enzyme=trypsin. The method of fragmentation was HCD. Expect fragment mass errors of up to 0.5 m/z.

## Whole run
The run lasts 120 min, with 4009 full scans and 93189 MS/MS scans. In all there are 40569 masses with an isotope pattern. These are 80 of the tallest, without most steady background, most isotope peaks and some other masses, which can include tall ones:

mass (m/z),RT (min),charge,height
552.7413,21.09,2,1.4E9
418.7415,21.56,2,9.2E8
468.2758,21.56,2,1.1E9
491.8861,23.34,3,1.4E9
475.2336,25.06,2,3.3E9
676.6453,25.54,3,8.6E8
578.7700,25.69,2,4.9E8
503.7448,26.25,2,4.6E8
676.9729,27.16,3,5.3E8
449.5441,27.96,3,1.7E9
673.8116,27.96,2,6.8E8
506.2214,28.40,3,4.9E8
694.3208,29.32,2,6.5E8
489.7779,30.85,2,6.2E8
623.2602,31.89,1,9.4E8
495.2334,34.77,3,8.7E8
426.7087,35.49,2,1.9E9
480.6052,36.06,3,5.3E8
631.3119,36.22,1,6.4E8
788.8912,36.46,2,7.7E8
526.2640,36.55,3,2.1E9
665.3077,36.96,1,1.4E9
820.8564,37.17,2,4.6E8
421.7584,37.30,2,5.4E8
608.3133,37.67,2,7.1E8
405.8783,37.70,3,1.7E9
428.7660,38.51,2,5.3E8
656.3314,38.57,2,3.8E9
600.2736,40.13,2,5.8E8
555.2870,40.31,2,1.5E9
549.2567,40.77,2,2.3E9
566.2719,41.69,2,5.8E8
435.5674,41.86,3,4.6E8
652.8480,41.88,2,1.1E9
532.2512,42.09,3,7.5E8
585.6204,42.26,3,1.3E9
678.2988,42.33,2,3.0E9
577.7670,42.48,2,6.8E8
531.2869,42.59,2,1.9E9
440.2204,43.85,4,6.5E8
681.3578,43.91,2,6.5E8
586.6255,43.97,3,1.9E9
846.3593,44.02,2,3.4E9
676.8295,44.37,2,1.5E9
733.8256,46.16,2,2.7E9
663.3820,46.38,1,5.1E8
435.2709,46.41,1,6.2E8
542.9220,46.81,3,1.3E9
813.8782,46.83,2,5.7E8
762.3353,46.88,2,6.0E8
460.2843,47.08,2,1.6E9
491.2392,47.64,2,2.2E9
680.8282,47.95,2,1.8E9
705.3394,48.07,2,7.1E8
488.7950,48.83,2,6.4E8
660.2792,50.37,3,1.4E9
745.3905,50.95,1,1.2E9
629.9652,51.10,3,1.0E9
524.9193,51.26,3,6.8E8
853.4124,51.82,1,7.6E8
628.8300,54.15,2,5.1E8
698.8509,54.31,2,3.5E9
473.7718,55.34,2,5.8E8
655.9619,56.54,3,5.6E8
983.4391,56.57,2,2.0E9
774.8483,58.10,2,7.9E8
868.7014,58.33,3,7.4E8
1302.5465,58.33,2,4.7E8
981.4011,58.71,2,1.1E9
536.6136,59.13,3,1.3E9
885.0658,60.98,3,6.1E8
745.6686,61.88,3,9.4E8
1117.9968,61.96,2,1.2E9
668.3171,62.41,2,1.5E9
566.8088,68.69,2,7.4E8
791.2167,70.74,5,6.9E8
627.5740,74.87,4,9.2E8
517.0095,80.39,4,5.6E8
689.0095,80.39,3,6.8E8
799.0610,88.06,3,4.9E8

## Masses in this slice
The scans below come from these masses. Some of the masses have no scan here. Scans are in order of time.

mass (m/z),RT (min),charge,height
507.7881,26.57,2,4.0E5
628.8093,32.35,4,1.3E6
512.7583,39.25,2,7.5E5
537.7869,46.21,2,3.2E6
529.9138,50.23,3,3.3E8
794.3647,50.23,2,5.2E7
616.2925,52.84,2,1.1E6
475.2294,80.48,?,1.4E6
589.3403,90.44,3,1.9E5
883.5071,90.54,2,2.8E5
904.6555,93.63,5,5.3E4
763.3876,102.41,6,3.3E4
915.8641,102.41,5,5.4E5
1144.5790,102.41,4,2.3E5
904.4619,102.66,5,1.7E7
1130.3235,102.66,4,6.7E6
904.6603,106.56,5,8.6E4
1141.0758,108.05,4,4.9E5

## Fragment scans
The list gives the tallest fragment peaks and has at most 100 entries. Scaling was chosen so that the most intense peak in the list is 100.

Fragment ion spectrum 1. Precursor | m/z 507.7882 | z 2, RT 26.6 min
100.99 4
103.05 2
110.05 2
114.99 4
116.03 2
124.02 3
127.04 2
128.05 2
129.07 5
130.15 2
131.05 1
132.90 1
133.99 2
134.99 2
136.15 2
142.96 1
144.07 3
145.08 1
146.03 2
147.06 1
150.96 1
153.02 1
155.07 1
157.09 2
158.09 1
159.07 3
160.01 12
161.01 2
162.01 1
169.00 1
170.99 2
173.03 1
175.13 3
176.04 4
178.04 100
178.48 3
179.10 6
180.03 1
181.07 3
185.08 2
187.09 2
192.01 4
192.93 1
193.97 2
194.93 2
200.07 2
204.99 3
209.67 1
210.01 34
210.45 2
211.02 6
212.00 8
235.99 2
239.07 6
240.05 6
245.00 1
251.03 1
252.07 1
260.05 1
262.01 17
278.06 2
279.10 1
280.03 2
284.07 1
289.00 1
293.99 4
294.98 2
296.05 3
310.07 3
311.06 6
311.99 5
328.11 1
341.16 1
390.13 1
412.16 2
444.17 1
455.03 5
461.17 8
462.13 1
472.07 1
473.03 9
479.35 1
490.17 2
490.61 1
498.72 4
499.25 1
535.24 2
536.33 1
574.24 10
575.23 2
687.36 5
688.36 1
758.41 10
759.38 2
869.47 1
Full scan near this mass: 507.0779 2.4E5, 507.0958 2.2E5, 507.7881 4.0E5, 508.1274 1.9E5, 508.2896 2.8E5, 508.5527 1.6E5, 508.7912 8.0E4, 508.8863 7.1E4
Annotation: 175.13 (y1); 262.01 (y2); 461.17 (y4); 574.24 (y5); 687.36 (y6); 758.41 (y7); 239.07 (b2-H2O); 310.07 (b3-H2O); 311.06 (b3-NH3); 100.99 (a1); 498.72 (precursor-H2O²⁺); 462.13 (y4 M+1); 575.23 (y5 M+1); 688.36 (y6 M+1); 759.38 (y7 M+1)
Peptide matches:
1) QQALIAQSR, 99%

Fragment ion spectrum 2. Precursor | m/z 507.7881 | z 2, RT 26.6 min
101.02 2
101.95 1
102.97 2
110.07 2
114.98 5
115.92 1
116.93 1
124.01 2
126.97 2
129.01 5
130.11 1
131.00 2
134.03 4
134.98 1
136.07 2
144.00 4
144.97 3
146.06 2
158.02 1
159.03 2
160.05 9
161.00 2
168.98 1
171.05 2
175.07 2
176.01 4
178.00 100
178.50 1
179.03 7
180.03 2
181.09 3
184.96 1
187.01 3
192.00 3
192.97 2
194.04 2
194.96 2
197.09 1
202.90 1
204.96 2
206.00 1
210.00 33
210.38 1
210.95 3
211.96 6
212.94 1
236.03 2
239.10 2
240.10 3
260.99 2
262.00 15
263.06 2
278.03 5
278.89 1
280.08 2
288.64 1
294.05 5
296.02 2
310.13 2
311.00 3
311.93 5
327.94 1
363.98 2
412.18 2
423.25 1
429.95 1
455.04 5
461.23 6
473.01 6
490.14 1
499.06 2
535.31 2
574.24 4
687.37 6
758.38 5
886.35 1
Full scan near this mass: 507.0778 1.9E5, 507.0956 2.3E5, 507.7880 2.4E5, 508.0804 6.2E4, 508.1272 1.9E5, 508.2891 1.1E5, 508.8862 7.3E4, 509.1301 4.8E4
Same precursor as scan 1 and at about the same time. Recurring here: scan 1's y2, y4, y5, y6 and y7.
Annotation: 262.00 (y2); 461.23 (y4); 574.24 (y5); 687.37 (y6); 758.38 (y7); 239.10 (b2-H2O); 240.10 (b2-NH3); 310.13 (b3-H2O); 311.00 (b3-NH3)
Peptide matches:
1) QQALIAQSR, 90%

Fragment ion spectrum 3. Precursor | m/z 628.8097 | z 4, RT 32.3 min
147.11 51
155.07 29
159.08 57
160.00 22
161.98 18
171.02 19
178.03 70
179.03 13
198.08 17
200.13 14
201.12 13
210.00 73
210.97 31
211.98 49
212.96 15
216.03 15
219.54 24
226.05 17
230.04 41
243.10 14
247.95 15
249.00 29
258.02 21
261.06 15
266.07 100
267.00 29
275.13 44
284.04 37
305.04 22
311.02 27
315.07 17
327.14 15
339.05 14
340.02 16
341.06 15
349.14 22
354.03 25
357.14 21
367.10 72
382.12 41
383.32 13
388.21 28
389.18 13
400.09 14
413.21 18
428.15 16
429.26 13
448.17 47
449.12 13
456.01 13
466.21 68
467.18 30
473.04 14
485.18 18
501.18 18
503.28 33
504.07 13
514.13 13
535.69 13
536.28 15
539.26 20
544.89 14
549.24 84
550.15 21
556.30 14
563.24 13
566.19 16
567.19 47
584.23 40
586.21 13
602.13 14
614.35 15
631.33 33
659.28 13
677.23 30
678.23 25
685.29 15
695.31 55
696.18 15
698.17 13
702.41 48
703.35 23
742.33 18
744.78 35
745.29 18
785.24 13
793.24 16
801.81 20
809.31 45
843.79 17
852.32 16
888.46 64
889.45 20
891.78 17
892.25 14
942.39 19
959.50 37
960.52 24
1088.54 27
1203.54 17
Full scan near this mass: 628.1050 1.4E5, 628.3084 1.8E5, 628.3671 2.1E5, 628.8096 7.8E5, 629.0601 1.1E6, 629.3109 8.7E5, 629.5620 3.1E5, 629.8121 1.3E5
Annotation: 147.11 (y1); 275.13 (y2); 388.21 (y3); 503.28 (y4); 631.33 (y5); 702.41 (y6); 888.46 (y7); 959.50 (y8); 1088.54 (y9); 544.89 (y9²⁺); 1203.54 (y10); 659.28 (y11²⁺); 744.78 (y13²⁺); 801.81 (y14²⁺); 852.32 (y15²⁺); 266.07 (b2); 367.10 (b3); 466.21 (b4); 567.19 (b5); 284.04 (b5²⁺); 695.31 (b6); 809.31 (b7); 614.35 (y5-NH3); 249.00 (b2-NH3); 349.14 (b3-H2O); 448.17 (b4-H2O); 549.24 (b5-H2O); 539.26 (a5); 159.08 (immonium W); 550.15 (b5-H2O M+1); 696.18 (b6 M+1); 703.35 (y6 M+1); 889.45 (y7 M+1); 960.52 (y8 M+1)
Peptide matches:
1) HQTVTQNTNGNNDEAWAKDLKK, 99%

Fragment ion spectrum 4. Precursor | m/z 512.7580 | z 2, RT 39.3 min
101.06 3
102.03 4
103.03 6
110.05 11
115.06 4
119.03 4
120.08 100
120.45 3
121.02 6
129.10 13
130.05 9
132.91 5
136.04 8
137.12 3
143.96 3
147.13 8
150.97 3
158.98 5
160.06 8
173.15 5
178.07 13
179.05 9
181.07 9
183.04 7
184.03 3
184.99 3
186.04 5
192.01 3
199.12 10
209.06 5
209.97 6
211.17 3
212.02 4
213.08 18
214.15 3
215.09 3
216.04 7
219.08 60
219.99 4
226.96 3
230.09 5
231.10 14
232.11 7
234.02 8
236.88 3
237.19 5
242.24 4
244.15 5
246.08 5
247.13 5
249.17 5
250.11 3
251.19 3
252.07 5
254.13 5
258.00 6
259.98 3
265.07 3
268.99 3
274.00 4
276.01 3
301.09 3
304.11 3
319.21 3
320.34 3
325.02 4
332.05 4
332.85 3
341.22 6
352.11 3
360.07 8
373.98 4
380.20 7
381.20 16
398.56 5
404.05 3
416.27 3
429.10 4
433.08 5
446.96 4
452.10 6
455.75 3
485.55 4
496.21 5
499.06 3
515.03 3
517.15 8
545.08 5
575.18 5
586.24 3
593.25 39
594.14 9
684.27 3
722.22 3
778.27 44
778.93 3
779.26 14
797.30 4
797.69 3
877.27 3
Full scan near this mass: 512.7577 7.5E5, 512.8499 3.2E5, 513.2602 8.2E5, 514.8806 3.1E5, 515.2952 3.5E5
Annotation: 147.13 (y1); 234.02 (y2); 381.20 (y3); 496.21 (y4); 593.25 (y5); 778.27 (y8); 247.13 (b2); 304.11 (b3); 129.10 (y1-H2O); 219.08 (a2); 594.14 (y5 M+1)
Peptide matches:
1) FVGGAPDFSK, 99%

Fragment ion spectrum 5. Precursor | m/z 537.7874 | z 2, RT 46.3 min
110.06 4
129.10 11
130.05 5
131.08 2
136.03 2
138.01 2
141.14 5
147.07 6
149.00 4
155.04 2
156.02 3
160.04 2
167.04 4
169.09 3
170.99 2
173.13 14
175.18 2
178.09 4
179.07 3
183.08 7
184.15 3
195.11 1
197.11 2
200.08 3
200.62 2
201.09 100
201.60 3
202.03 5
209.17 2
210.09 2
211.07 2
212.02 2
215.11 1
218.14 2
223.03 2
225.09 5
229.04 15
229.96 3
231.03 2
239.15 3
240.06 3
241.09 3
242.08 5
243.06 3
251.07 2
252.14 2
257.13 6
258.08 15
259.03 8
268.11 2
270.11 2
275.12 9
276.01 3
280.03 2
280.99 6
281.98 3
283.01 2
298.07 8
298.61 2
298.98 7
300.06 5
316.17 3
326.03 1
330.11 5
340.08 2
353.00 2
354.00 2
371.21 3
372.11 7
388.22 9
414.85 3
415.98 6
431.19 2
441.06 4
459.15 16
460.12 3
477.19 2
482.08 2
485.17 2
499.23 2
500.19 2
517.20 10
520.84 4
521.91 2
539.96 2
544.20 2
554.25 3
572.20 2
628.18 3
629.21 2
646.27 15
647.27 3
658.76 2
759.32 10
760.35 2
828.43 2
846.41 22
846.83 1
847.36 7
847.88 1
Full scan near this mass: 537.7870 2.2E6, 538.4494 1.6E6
Annotation: 147.07 (y1); 275.12 (y2); 388.22 (y3); 517.20 (y4); 646.27 (y5); 759.32 (y6); 846.41 (y7); 229.04 (b2); 316.17 (b3); 129.10 (y1-H2O); 257.13 (y2-H2O); 258.08 (y2-NH3); 499.23 (y4-H2O); 828.43 (y7-H2O); 298.07 (b3-H2O); 201.09 (a2); 647.27 (y5 M+1); 760.35 (y6 M+1)
Peptide matches:
1) DLSLEEIQK, 99%

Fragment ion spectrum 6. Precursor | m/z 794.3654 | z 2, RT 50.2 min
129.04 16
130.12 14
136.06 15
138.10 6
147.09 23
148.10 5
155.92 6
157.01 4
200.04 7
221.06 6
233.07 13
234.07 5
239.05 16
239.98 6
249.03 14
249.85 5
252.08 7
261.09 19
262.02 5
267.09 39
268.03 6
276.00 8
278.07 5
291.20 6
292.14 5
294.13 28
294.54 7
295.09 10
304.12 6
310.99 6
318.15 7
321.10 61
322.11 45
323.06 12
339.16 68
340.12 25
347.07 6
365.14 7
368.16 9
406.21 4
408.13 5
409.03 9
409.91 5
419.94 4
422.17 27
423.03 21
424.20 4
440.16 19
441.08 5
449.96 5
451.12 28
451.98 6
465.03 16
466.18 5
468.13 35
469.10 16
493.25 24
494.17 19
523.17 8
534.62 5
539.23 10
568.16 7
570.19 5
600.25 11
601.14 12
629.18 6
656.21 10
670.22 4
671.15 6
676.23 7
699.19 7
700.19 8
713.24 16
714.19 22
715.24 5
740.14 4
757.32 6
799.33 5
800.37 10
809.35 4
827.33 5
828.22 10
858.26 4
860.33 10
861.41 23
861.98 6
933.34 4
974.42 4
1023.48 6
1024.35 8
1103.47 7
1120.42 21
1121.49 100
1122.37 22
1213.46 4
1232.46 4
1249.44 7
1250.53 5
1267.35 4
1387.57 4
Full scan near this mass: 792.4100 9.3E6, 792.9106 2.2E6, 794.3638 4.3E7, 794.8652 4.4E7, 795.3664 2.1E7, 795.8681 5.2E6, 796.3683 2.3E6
Annotation: 147.09 (y1); 294.13 (y2); 365.14 (y3); 422.17 (y4); 493.25 (y5); 656.21 (y6); 713.24 (y7); 860.33 (y8); 1023.48 (y9); 1120.42 (y10); 339.16 (b3); 468.13 (b4); 129.04 (y1-H2O); 347.07 (y3-H2O); 1103.47 (y10-NH3); 1232.46 (y11-NH3); 321.10 (b3-H2O); 451.12 (b4-NH3); 858.26 (b7-NH3); 440.16 (a4); 700.19 (a6); 136.06 (immonium Y); 451.98 (b4-NH3 M+1)
Peptide matches:
1) SNHEPYFGYAGAFK, 99%

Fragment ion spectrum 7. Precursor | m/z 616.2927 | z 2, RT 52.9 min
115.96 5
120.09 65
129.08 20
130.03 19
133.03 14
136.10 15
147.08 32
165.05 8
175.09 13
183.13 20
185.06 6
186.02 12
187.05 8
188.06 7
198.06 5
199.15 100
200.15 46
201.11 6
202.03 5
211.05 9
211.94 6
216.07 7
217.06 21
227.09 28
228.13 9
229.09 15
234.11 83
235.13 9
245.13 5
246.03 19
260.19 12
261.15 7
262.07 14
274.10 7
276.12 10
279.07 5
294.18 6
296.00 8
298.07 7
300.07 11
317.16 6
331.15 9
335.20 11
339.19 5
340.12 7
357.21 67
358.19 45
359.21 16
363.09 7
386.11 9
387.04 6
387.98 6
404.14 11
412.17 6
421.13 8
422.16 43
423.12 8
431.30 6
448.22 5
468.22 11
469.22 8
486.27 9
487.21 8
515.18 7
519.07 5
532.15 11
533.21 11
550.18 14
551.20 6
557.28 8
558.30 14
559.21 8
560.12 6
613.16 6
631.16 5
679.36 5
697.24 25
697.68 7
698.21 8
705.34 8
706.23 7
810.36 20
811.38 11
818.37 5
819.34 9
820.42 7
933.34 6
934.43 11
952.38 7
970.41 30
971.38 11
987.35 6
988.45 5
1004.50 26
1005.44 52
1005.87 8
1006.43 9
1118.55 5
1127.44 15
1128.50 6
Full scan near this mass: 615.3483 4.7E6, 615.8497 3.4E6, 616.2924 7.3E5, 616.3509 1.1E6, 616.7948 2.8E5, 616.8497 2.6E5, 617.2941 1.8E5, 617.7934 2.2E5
Annotation: 147.08 (y1); 335.20 (y3); 422.16 (y4); 550.18 (y5); 697.24 (y6); 970.41 (y8); 262.07 (b2); 129.08 (y1-H2O); 216.07 (y2-H2O); 217.06 (y2-NH3); 317.16 (y3-H2O); 533.21 (y5-NH3); 679.36 (y6-H2O); 952.38 (y8-H2O); 245.13 (b2-NH3); 234.11 (y2 or a2); 404.14 (y4-H2O or b3-H2O); 810.36 (y7 or b6); 120.09 (immonium F); 423.12 (y4 M+1); 551.20 (y5 M+1); 971.38 (y8 M+1)
Peptide matches:
1) NFC(cam)LFQSTSK, 99%

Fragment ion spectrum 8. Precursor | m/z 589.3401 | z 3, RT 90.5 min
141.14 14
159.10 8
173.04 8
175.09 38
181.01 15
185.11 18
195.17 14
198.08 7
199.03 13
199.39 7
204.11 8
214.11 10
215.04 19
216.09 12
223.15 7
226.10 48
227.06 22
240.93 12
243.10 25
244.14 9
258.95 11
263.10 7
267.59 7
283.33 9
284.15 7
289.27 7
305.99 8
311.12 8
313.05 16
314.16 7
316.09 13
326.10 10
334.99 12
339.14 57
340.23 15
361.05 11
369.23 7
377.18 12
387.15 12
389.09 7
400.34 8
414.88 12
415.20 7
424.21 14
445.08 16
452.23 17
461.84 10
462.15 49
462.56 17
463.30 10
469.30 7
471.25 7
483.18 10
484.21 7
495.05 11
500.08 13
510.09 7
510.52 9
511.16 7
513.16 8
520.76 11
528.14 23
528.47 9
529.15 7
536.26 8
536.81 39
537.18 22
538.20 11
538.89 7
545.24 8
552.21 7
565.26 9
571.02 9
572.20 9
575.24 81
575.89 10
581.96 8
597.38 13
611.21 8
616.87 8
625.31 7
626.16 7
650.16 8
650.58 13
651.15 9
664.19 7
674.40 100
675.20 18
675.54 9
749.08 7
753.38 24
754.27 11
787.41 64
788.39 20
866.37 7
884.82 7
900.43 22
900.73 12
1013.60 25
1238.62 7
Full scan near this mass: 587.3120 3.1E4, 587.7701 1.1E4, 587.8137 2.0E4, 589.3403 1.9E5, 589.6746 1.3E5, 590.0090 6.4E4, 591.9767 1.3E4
Annotation: 175.09 (y1); 361.05 (y3); 462.15 (y4); 575.24 (y5); 674.40 (y6); 787.41 (y7); 900.43 (y8); 1013.60 (y9); 1238.62 (y11); 243.10 (b2); 528.14 (b5); 625.31 (b6); 753.38 (b7); 866.37 (b8); 215.04 (a2 or b4²⁺); 675.20 (y6 M+1); 754.27 (b7 M+1); 788.39 (y7 M+1)
Peptide matches:
1) IEEGVPQLLIVLTADR, 99%

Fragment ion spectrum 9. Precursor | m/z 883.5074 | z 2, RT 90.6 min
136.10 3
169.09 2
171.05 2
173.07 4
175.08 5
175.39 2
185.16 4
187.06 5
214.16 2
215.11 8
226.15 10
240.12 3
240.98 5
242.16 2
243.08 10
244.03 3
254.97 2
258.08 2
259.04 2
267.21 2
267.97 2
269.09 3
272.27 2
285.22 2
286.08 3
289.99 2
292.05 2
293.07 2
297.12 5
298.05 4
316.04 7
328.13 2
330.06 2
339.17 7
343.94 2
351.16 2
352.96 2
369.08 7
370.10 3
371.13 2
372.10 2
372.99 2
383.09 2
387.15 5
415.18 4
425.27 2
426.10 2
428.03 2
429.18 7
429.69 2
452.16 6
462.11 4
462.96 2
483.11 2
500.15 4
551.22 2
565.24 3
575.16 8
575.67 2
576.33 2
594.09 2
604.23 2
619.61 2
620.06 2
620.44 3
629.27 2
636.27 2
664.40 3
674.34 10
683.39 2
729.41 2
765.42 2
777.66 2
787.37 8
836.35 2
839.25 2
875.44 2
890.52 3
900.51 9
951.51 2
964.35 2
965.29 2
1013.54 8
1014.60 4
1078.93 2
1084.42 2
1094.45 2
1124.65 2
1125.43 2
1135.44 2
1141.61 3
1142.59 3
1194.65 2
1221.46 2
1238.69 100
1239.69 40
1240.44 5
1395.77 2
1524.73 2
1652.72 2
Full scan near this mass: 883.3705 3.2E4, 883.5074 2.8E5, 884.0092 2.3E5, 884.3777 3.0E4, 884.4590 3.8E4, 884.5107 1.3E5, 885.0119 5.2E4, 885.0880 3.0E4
Same neutral mass as scan 8, at another charge and at about the same time. Recurring here: that scan's y1, y4, y5, y6, y7, y8, y9 and y11.
Annotation: 175.08 (y1); 462.11 (y4); 575.16 (y5); 674.34 (y6); 787.37 (y7); 900.51 (y8); 1013.54 (y9); 1141.61 (y10); 1238.69 (y11); 620.06 (y11²⁺); 243.08 (b2); 372.10 (b3); 429.18 (b4); 226.15 (b2-NH3); 215.11 (a2); 500.15 (a5); 951.51 (a9); 1014.60 (y9 M+1); 1239.69 (y11 M+1)
Peptide matches:
1) IEEGVPQLLIVLTADR, 99%

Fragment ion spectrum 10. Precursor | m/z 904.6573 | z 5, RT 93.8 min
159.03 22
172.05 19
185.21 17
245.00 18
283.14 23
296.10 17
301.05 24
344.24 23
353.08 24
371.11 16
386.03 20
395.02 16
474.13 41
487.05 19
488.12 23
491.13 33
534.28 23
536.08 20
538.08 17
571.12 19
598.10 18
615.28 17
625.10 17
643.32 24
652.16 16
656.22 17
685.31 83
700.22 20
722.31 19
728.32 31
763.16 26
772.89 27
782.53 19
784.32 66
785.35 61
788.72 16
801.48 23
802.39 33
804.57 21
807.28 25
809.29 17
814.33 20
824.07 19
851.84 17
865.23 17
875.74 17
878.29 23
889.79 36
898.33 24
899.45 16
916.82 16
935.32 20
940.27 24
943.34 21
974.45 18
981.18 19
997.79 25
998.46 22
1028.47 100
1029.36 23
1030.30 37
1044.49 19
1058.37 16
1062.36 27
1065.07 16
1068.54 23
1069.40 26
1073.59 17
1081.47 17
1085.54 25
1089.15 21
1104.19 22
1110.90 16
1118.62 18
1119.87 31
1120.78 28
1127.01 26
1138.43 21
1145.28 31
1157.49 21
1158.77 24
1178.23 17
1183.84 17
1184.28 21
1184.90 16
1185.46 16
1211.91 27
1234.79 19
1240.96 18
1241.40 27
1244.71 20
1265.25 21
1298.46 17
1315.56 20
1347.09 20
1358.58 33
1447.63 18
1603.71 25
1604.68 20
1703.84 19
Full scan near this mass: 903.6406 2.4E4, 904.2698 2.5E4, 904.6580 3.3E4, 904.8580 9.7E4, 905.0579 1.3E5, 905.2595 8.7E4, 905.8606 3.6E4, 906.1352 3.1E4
Annotation: 1028.47 (y8); 1603.71 (y13); 802.39 (y13²⁺); 1184.28 (y19²⁺); 1347.09 (y22²⁺); 898.33 (y22³⁺); 538.08 (b5); 685.31 (b6); 784.32 (b7); 1119.87 (y27³⁺ or y18²⁺); 1029.36 (y8 M+1); 1604.68 (y13 M+1)
Peptide matches:
1) LHTDAFVPGQPFELQFLVLENEYQ(deam)VFVNSKPIC(cam)QFAHR, 25%
2) LHTDAFVPGQPFELQFLVLENEYQVFVNSKPIC(cam)Q(deam)FAHR, 20%
3) LHTDAFVPGQPFELQFLVLEN(deam)EYQVFVNSKPIC(cam)QFAHR, 15%
4) LHTDAFVPGQ(deam)PFELQFLVLENEYQVFVNSKPIC(cam)QFAHR, 10%
Positional isomers that this scan does not fully resolve.

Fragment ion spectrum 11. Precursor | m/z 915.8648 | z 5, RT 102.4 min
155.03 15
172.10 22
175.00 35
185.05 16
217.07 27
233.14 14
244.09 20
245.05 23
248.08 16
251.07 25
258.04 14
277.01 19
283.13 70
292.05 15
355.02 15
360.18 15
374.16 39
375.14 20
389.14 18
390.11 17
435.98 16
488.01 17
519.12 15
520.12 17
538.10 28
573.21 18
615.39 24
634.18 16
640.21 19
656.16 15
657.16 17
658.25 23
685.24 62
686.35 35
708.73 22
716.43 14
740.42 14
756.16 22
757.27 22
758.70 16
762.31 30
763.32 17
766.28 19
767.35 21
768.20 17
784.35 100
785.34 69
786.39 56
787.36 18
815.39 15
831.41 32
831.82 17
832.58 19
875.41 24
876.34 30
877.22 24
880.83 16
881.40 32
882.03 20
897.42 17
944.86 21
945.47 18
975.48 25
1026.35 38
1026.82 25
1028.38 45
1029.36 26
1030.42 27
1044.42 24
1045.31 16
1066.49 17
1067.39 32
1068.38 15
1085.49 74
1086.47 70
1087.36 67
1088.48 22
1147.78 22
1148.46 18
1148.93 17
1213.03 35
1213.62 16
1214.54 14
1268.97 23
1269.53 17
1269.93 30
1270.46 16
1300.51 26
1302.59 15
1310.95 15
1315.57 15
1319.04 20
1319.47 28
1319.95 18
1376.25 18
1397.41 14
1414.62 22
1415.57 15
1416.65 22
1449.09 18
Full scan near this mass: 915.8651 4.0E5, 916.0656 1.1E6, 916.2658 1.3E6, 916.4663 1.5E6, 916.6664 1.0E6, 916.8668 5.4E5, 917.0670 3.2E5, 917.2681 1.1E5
Annotation: 175.00 (y1); 185.05 (y2²⁺); 875.41 (y6); 1085.49 (y8); 1213.62 (y9); 1300.51 (y10); 1414.62 (y11); 251.07 (b2); 685.24 (b6); 784.35 (b7); 881.40 (b8); 1066.49 (b10); 1067.39 (y8-H2O); 766.28 (b7-H2O); 686.35 (b6 M+1); 1068.38 (y8-H2O M+1); 1214.54 (y9 M+1); 1415.57 (y11 M+1)
Peptide matches:
1) LHTDAFVPGQPFELQFLVLENEYQVFVNSKPIC(cam)QFAH(cam)R, 80%
2) LHTDAFVPGQPFELQFLVLENEYQVFVNSK(cam)PIC(cam)QFAHR, 5%
Positional isomers that this scan does not fully resolve.

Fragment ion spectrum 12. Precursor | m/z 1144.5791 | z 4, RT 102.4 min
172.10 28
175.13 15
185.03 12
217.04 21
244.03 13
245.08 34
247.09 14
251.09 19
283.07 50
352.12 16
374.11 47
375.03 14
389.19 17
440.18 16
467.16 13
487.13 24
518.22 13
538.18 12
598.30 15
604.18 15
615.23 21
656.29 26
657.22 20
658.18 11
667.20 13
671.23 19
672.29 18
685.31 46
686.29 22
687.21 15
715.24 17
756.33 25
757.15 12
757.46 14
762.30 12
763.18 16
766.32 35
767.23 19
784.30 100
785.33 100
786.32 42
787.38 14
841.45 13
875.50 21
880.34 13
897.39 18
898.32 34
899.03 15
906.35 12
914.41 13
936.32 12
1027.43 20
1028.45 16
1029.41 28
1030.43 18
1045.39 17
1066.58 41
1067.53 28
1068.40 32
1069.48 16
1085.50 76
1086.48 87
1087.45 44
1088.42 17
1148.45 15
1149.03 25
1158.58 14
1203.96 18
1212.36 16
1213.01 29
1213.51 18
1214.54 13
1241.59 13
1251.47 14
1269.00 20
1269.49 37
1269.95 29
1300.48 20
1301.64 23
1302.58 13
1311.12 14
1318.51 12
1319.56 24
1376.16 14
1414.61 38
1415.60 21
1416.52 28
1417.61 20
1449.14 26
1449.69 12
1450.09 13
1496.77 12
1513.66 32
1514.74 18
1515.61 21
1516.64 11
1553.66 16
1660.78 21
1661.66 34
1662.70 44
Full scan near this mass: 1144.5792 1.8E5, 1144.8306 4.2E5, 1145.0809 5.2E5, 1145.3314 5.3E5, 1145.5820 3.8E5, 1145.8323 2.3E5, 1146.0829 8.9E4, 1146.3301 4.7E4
Annotation: 175.13 (y1); 185.03 (y2²⁺); 440.18 (y3); 715.24 (y5); 1085.50 (y8); 1213.51 (y9); 1300.48 (y10); 1414.61 (y11); 1513.66 (y12); 1660.78 (y13); 1212.36 (y19²⁺); 251.09 (b2); 352.12 (b3); 467.16 (b4); 538.18 (b5); 685.31 (b6); 784.30 (b7); 1066.58 (b10); 914.41 (b16²⁺); 766.32 (b7-H2O); 1662.70 (b15-H2O); 1449.14 (b25-H2O²⁺); 756.33 (a7); 686.29 (b6 M+1); 767.23 (b7-H2O M+1); 1067.53 (b10 M+1); 1214.54 (y9 M+1); 1415.60 (y11 M+1); 1514.74 (y12 M+1)
Peptide matches:
1) LHTDAFVPGQPFELQFLVLENEYQVFVNSKPIC(cam)QFAH(cam)R, 90%

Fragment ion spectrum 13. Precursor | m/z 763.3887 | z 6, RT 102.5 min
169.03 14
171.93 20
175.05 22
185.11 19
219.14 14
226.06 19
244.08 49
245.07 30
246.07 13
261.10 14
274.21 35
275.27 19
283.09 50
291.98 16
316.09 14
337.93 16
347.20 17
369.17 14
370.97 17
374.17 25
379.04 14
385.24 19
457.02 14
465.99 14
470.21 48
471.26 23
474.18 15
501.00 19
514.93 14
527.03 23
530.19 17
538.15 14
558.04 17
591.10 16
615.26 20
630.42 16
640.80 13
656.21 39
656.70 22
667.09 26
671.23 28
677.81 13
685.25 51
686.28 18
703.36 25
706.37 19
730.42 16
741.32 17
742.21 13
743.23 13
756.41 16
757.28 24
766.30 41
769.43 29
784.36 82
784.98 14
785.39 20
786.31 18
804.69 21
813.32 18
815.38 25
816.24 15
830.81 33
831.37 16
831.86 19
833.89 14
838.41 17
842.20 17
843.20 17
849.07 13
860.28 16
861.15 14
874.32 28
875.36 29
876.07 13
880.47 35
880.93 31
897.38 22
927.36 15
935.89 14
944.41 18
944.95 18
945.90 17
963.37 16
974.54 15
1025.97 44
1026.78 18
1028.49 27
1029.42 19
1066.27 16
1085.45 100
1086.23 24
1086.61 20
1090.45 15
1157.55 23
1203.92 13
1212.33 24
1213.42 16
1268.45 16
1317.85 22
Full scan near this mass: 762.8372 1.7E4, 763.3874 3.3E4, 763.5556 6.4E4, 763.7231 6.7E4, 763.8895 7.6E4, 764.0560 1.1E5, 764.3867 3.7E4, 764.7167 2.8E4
The same neutral mass as scan 12, at another charge and at about the same time. Recurring here: that scan's b5, b6, b7, y1, y8 and y19²⁺.
Annotation: 175.05 (y1); 369.17 (y2); 875.36 (y6); 1085.45 (y8); 830.81 (y13²⁺); 880.47 (y14²⁺); 1025.97 (y16²⁺); 1212.33 (y19²⁺); 538.15 (b5); 685.25 (b6); 784.36 (b7); 470.21 (b9²⁺); 656.21 (b12²⁺); 766.30 (b7-H2O); 686.28 (b6 M+1)
Peptide matches:
1) LHTDAFVPGQPFELQFLVLENEYQVFVNSKPIC(cam)QFAH(cam)R, 70%

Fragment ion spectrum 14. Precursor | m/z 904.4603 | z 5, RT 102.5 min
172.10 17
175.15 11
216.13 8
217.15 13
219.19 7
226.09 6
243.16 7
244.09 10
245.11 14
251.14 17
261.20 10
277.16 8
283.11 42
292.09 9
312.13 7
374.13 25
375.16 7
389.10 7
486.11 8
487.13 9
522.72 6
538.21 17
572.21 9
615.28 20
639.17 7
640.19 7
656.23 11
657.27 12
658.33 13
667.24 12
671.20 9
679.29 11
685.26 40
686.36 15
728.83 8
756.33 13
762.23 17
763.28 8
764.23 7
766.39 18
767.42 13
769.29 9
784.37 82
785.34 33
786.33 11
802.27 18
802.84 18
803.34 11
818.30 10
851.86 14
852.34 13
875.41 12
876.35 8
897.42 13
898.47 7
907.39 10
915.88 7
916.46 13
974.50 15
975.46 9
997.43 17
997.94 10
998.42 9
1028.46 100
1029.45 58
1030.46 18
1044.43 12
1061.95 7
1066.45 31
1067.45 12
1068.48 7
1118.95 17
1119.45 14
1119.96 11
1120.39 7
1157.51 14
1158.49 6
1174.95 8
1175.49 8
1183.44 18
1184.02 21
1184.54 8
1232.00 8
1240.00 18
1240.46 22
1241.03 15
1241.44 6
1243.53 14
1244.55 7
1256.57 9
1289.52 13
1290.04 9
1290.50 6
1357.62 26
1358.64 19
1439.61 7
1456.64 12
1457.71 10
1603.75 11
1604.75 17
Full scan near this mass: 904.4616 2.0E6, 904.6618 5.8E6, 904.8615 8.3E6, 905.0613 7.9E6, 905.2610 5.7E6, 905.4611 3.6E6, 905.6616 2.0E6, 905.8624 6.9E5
Relative to scan 12, this peptide measures about 57.02 Da lighter. Recurring here: scan 12's b2, b5, b6, b7, b10 and y1. Shifted by that mass: scan 12's y5 to 658.33, y8 to 1028.46, y10 to 1243.53, y11 to 1357.62, y12 to 1456.64.
Annotation: 175.15 (y1); 312.13 (y2); 658.33 (y5); 818.30 (y6); 1028.46 (y8); 1243.53 (y10); 1357.62 (y11); 679.29 (y11²⁺); 1456.64 (y12); 728.83 (y12²⁺); 1603.75 (y13); 851.86 (y14²⁺); 915.88 (y15²⁺); 997.43 (y16²⁺); 1061.95 (y17²⁺); 1184.02 (y19²⁺); 1289.52 (y21²⁺); 1604.75 (y26²⁺); 251.14 (b2); 538.21 (b5); 685.26 (b6); 784.37 (b7); 1066.45 (b10); 1439.61 (b13); 667.24 (b6-H2O); 766.39 (b7-H2O); 657.27 (a6); 756.33 (a7); 1119.45 (y27³⁺ or y18²⁺); 686.36 (b6 M+1); 785.34 (b7 M+1); 1029.45 (y8 M+1); 1067.45 (b10 M+1); 1244.55 (y10 M+1); 1358.64 (y11 M+1); 1457.71 (y12 M+1)
Peptide matches:
1) LHTDAFVPGQPFELQFLVLENEYQVFVNSKPIC(cam)QFAHR, 99%

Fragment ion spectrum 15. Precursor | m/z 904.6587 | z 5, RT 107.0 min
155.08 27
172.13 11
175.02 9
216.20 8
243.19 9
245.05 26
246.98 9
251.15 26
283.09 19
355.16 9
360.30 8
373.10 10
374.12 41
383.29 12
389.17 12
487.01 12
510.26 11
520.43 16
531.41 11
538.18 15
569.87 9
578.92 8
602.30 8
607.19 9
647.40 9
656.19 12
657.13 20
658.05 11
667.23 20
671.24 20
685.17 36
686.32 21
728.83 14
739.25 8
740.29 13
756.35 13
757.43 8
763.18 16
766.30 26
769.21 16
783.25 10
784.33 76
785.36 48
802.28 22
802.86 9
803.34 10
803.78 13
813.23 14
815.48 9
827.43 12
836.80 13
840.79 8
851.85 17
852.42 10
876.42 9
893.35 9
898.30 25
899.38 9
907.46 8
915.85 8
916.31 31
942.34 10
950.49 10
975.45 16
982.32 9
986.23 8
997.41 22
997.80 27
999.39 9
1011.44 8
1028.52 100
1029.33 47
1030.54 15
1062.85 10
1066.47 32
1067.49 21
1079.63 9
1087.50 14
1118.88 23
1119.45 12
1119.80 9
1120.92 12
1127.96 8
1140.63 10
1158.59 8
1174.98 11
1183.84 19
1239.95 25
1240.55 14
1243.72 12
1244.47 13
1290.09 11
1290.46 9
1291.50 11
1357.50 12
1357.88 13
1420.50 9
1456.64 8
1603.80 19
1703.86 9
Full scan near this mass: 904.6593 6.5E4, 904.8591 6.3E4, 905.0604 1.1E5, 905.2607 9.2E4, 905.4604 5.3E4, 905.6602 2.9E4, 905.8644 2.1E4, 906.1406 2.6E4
Annotation: 175.02 (y1); 383.29 (y3); 1028.52 (y8); 578.92 (y9²⁺); 1243.72 (y10); 1456.64 (y12); 728.83 (y12²⁺); 1603.80 (y13); 916.31 (y15²⁺); 1240.55 (y20²⁺); 1290.09 (y21²⁺); 1420.50 (y23²⁺); 251.15 (b2); 538.18 (b5); 685.17 (b6); 784.33 (b7); 1066.47 (b10); 840.79 (b15²⁺); 1011.44 (y8-NH3); 510.26 (a5); 756.35 (a7); 686.32 (b6 M+1); 785.36 (b7 M+1); 1029.33 (y8 M+1); 1067.49 (b10 M+1)
Peptide matches:
1) LHTDAFVPGQPFELQFLVLEN(deam)EYQVFVNSKPIC(cam)QFAHR, 45%
2) LHTDAFVPGQPFELQFLVLENEYQ(deam)VFVNSKPIC(cam)QFAHR, 35%
3) LHTDAFVPGQPFELQFLVLENEYQVFVNSKPIC(cam)QFAHR as its M+1 isotope, 10%

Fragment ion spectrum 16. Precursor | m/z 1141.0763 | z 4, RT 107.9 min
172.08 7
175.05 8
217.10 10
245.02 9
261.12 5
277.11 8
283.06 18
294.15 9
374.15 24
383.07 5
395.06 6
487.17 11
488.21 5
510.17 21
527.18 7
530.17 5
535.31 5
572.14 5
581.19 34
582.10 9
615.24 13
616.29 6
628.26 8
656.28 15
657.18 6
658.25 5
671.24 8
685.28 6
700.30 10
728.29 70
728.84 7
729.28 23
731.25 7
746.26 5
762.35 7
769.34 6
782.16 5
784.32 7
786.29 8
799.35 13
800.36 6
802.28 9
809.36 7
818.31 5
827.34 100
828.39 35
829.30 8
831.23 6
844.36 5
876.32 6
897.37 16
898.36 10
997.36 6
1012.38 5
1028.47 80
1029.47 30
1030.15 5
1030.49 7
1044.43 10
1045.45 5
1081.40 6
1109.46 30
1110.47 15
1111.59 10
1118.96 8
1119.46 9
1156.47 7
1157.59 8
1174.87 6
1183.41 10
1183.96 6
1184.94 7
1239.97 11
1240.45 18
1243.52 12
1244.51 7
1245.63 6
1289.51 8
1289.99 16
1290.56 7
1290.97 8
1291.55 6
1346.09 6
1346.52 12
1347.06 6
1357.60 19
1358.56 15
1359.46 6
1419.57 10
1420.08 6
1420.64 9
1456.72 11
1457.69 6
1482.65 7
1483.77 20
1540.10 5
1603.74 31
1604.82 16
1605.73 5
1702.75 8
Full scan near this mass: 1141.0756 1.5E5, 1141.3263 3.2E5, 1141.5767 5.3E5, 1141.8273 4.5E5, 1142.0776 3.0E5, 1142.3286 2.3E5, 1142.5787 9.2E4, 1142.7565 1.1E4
Compared with scan 14, this peptide measures about 43.01 Da heavier. Shared peaks include scan 14's y6, y8, y10, y11, y12, y12²⁺, y13 and y21²⁺. Shifted by that mass: that scan's b2 to 294.15, b5 to 581.19, b6 to 728.29, b7 to 827.34, b10 to 1109.46.
Annotation: 175.05 (y1); 383.07 (y3); 530.17 (y4); 818.31 (y6); 1028.47 (y8); 1156.47 (y9); 1243.52 (y10); 1357.60 (y11); 1456.72 (y12); 728.84 (y12²⁺); 1603.74 (y13); 802.28 (y13²⁺); 1702.75 (y14); 1118.96 (y18²⁺); 1183.41 (y19²⁺); 1240.45 (y20²⁺); 1289.99 (y21²⁺); 1346.52 (y22²⁺); 1419.57 (y23²⁺); 1483.77 (y24²⁺); 294.15 (b2); 395.06 (b3); 510.17 (b4); 581.19 (b5); 728.29 (b6); 827.34 (b7); 1109.46 (b10); 1482.65 (b13); 809.36 (b7-H2O); 700.30 (a6); 799.35 (a7); 582.10 (b5 M+1); 828.39 (b7 M+1); 1029.47 (y8 M+1); 1110.47 (b10 M+1); 1244.51 (y10 M+1); 1358.56 (y11 M+1); 1457.69 (y12 M+1)
Peptide matches:
1) (carb)-LHTDAFVPGQPFELQFLVLENEYQVFVNSKPIC(cam)QFAHR, 80%

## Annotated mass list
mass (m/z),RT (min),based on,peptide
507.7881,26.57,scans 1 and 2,QQALIAQSR
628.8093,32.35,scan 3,HQTVTQNTNGNNDEAWAKDLKK
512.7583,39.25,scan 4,FVGGAPDFSK
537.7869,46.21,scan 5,DLSLEEIQK
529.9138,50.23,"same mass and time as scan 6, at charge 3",SNHEPYFGYAGAFK
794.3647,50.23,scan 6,SNHEPYFGYAGAFK
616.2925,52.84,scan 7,NFC(cam)LFQSTSK
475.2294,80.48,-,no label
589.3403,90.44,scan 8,IEEGVPQLLIVLTADR
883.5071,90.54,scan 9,IEEGVPQLLIVLTADR
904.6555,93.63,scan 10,LHTDAFVPGQPFELQFLVLENEYQ(deam)VFVNSKPIC(cam)QFAHR (only a guess)
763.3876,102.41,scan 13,LHTDAFVPGQPFELQFLVLENEYQVFVNSKPIC(cam)QFAH(cam)R (uncertain)
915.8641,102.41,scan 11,LHTDAFVPGQPFELQFLVLENEYQVFVNSKPIC(cam)QFAH(cam)R (site uncertain)
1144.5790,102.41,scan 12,LHTDAFVPGQPFELQFLVLENEYQVFVNSKPIC(cam)QFAH(cam)R
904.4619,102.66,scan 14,LHTDAFVPGQPFELQFLVLENEYQVFVNSKPIC(cam)QFAHR
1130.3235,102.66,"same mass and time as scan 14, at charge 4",LHTDAFVPGQPFELQFLVLENEYQVFVNSKPIC(cam)QFAHR
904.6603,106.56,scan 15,LHTDAFVPGQPFELQFLVLEN(deam)EYQVFVNSKPIC(cam)QFAHR (modification uncertain)
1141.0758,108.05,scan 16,(carb)-LHTDAFVPGQPFELQFLVLENEYQVFVNSKPIC(cam)QFAHR (uncertain)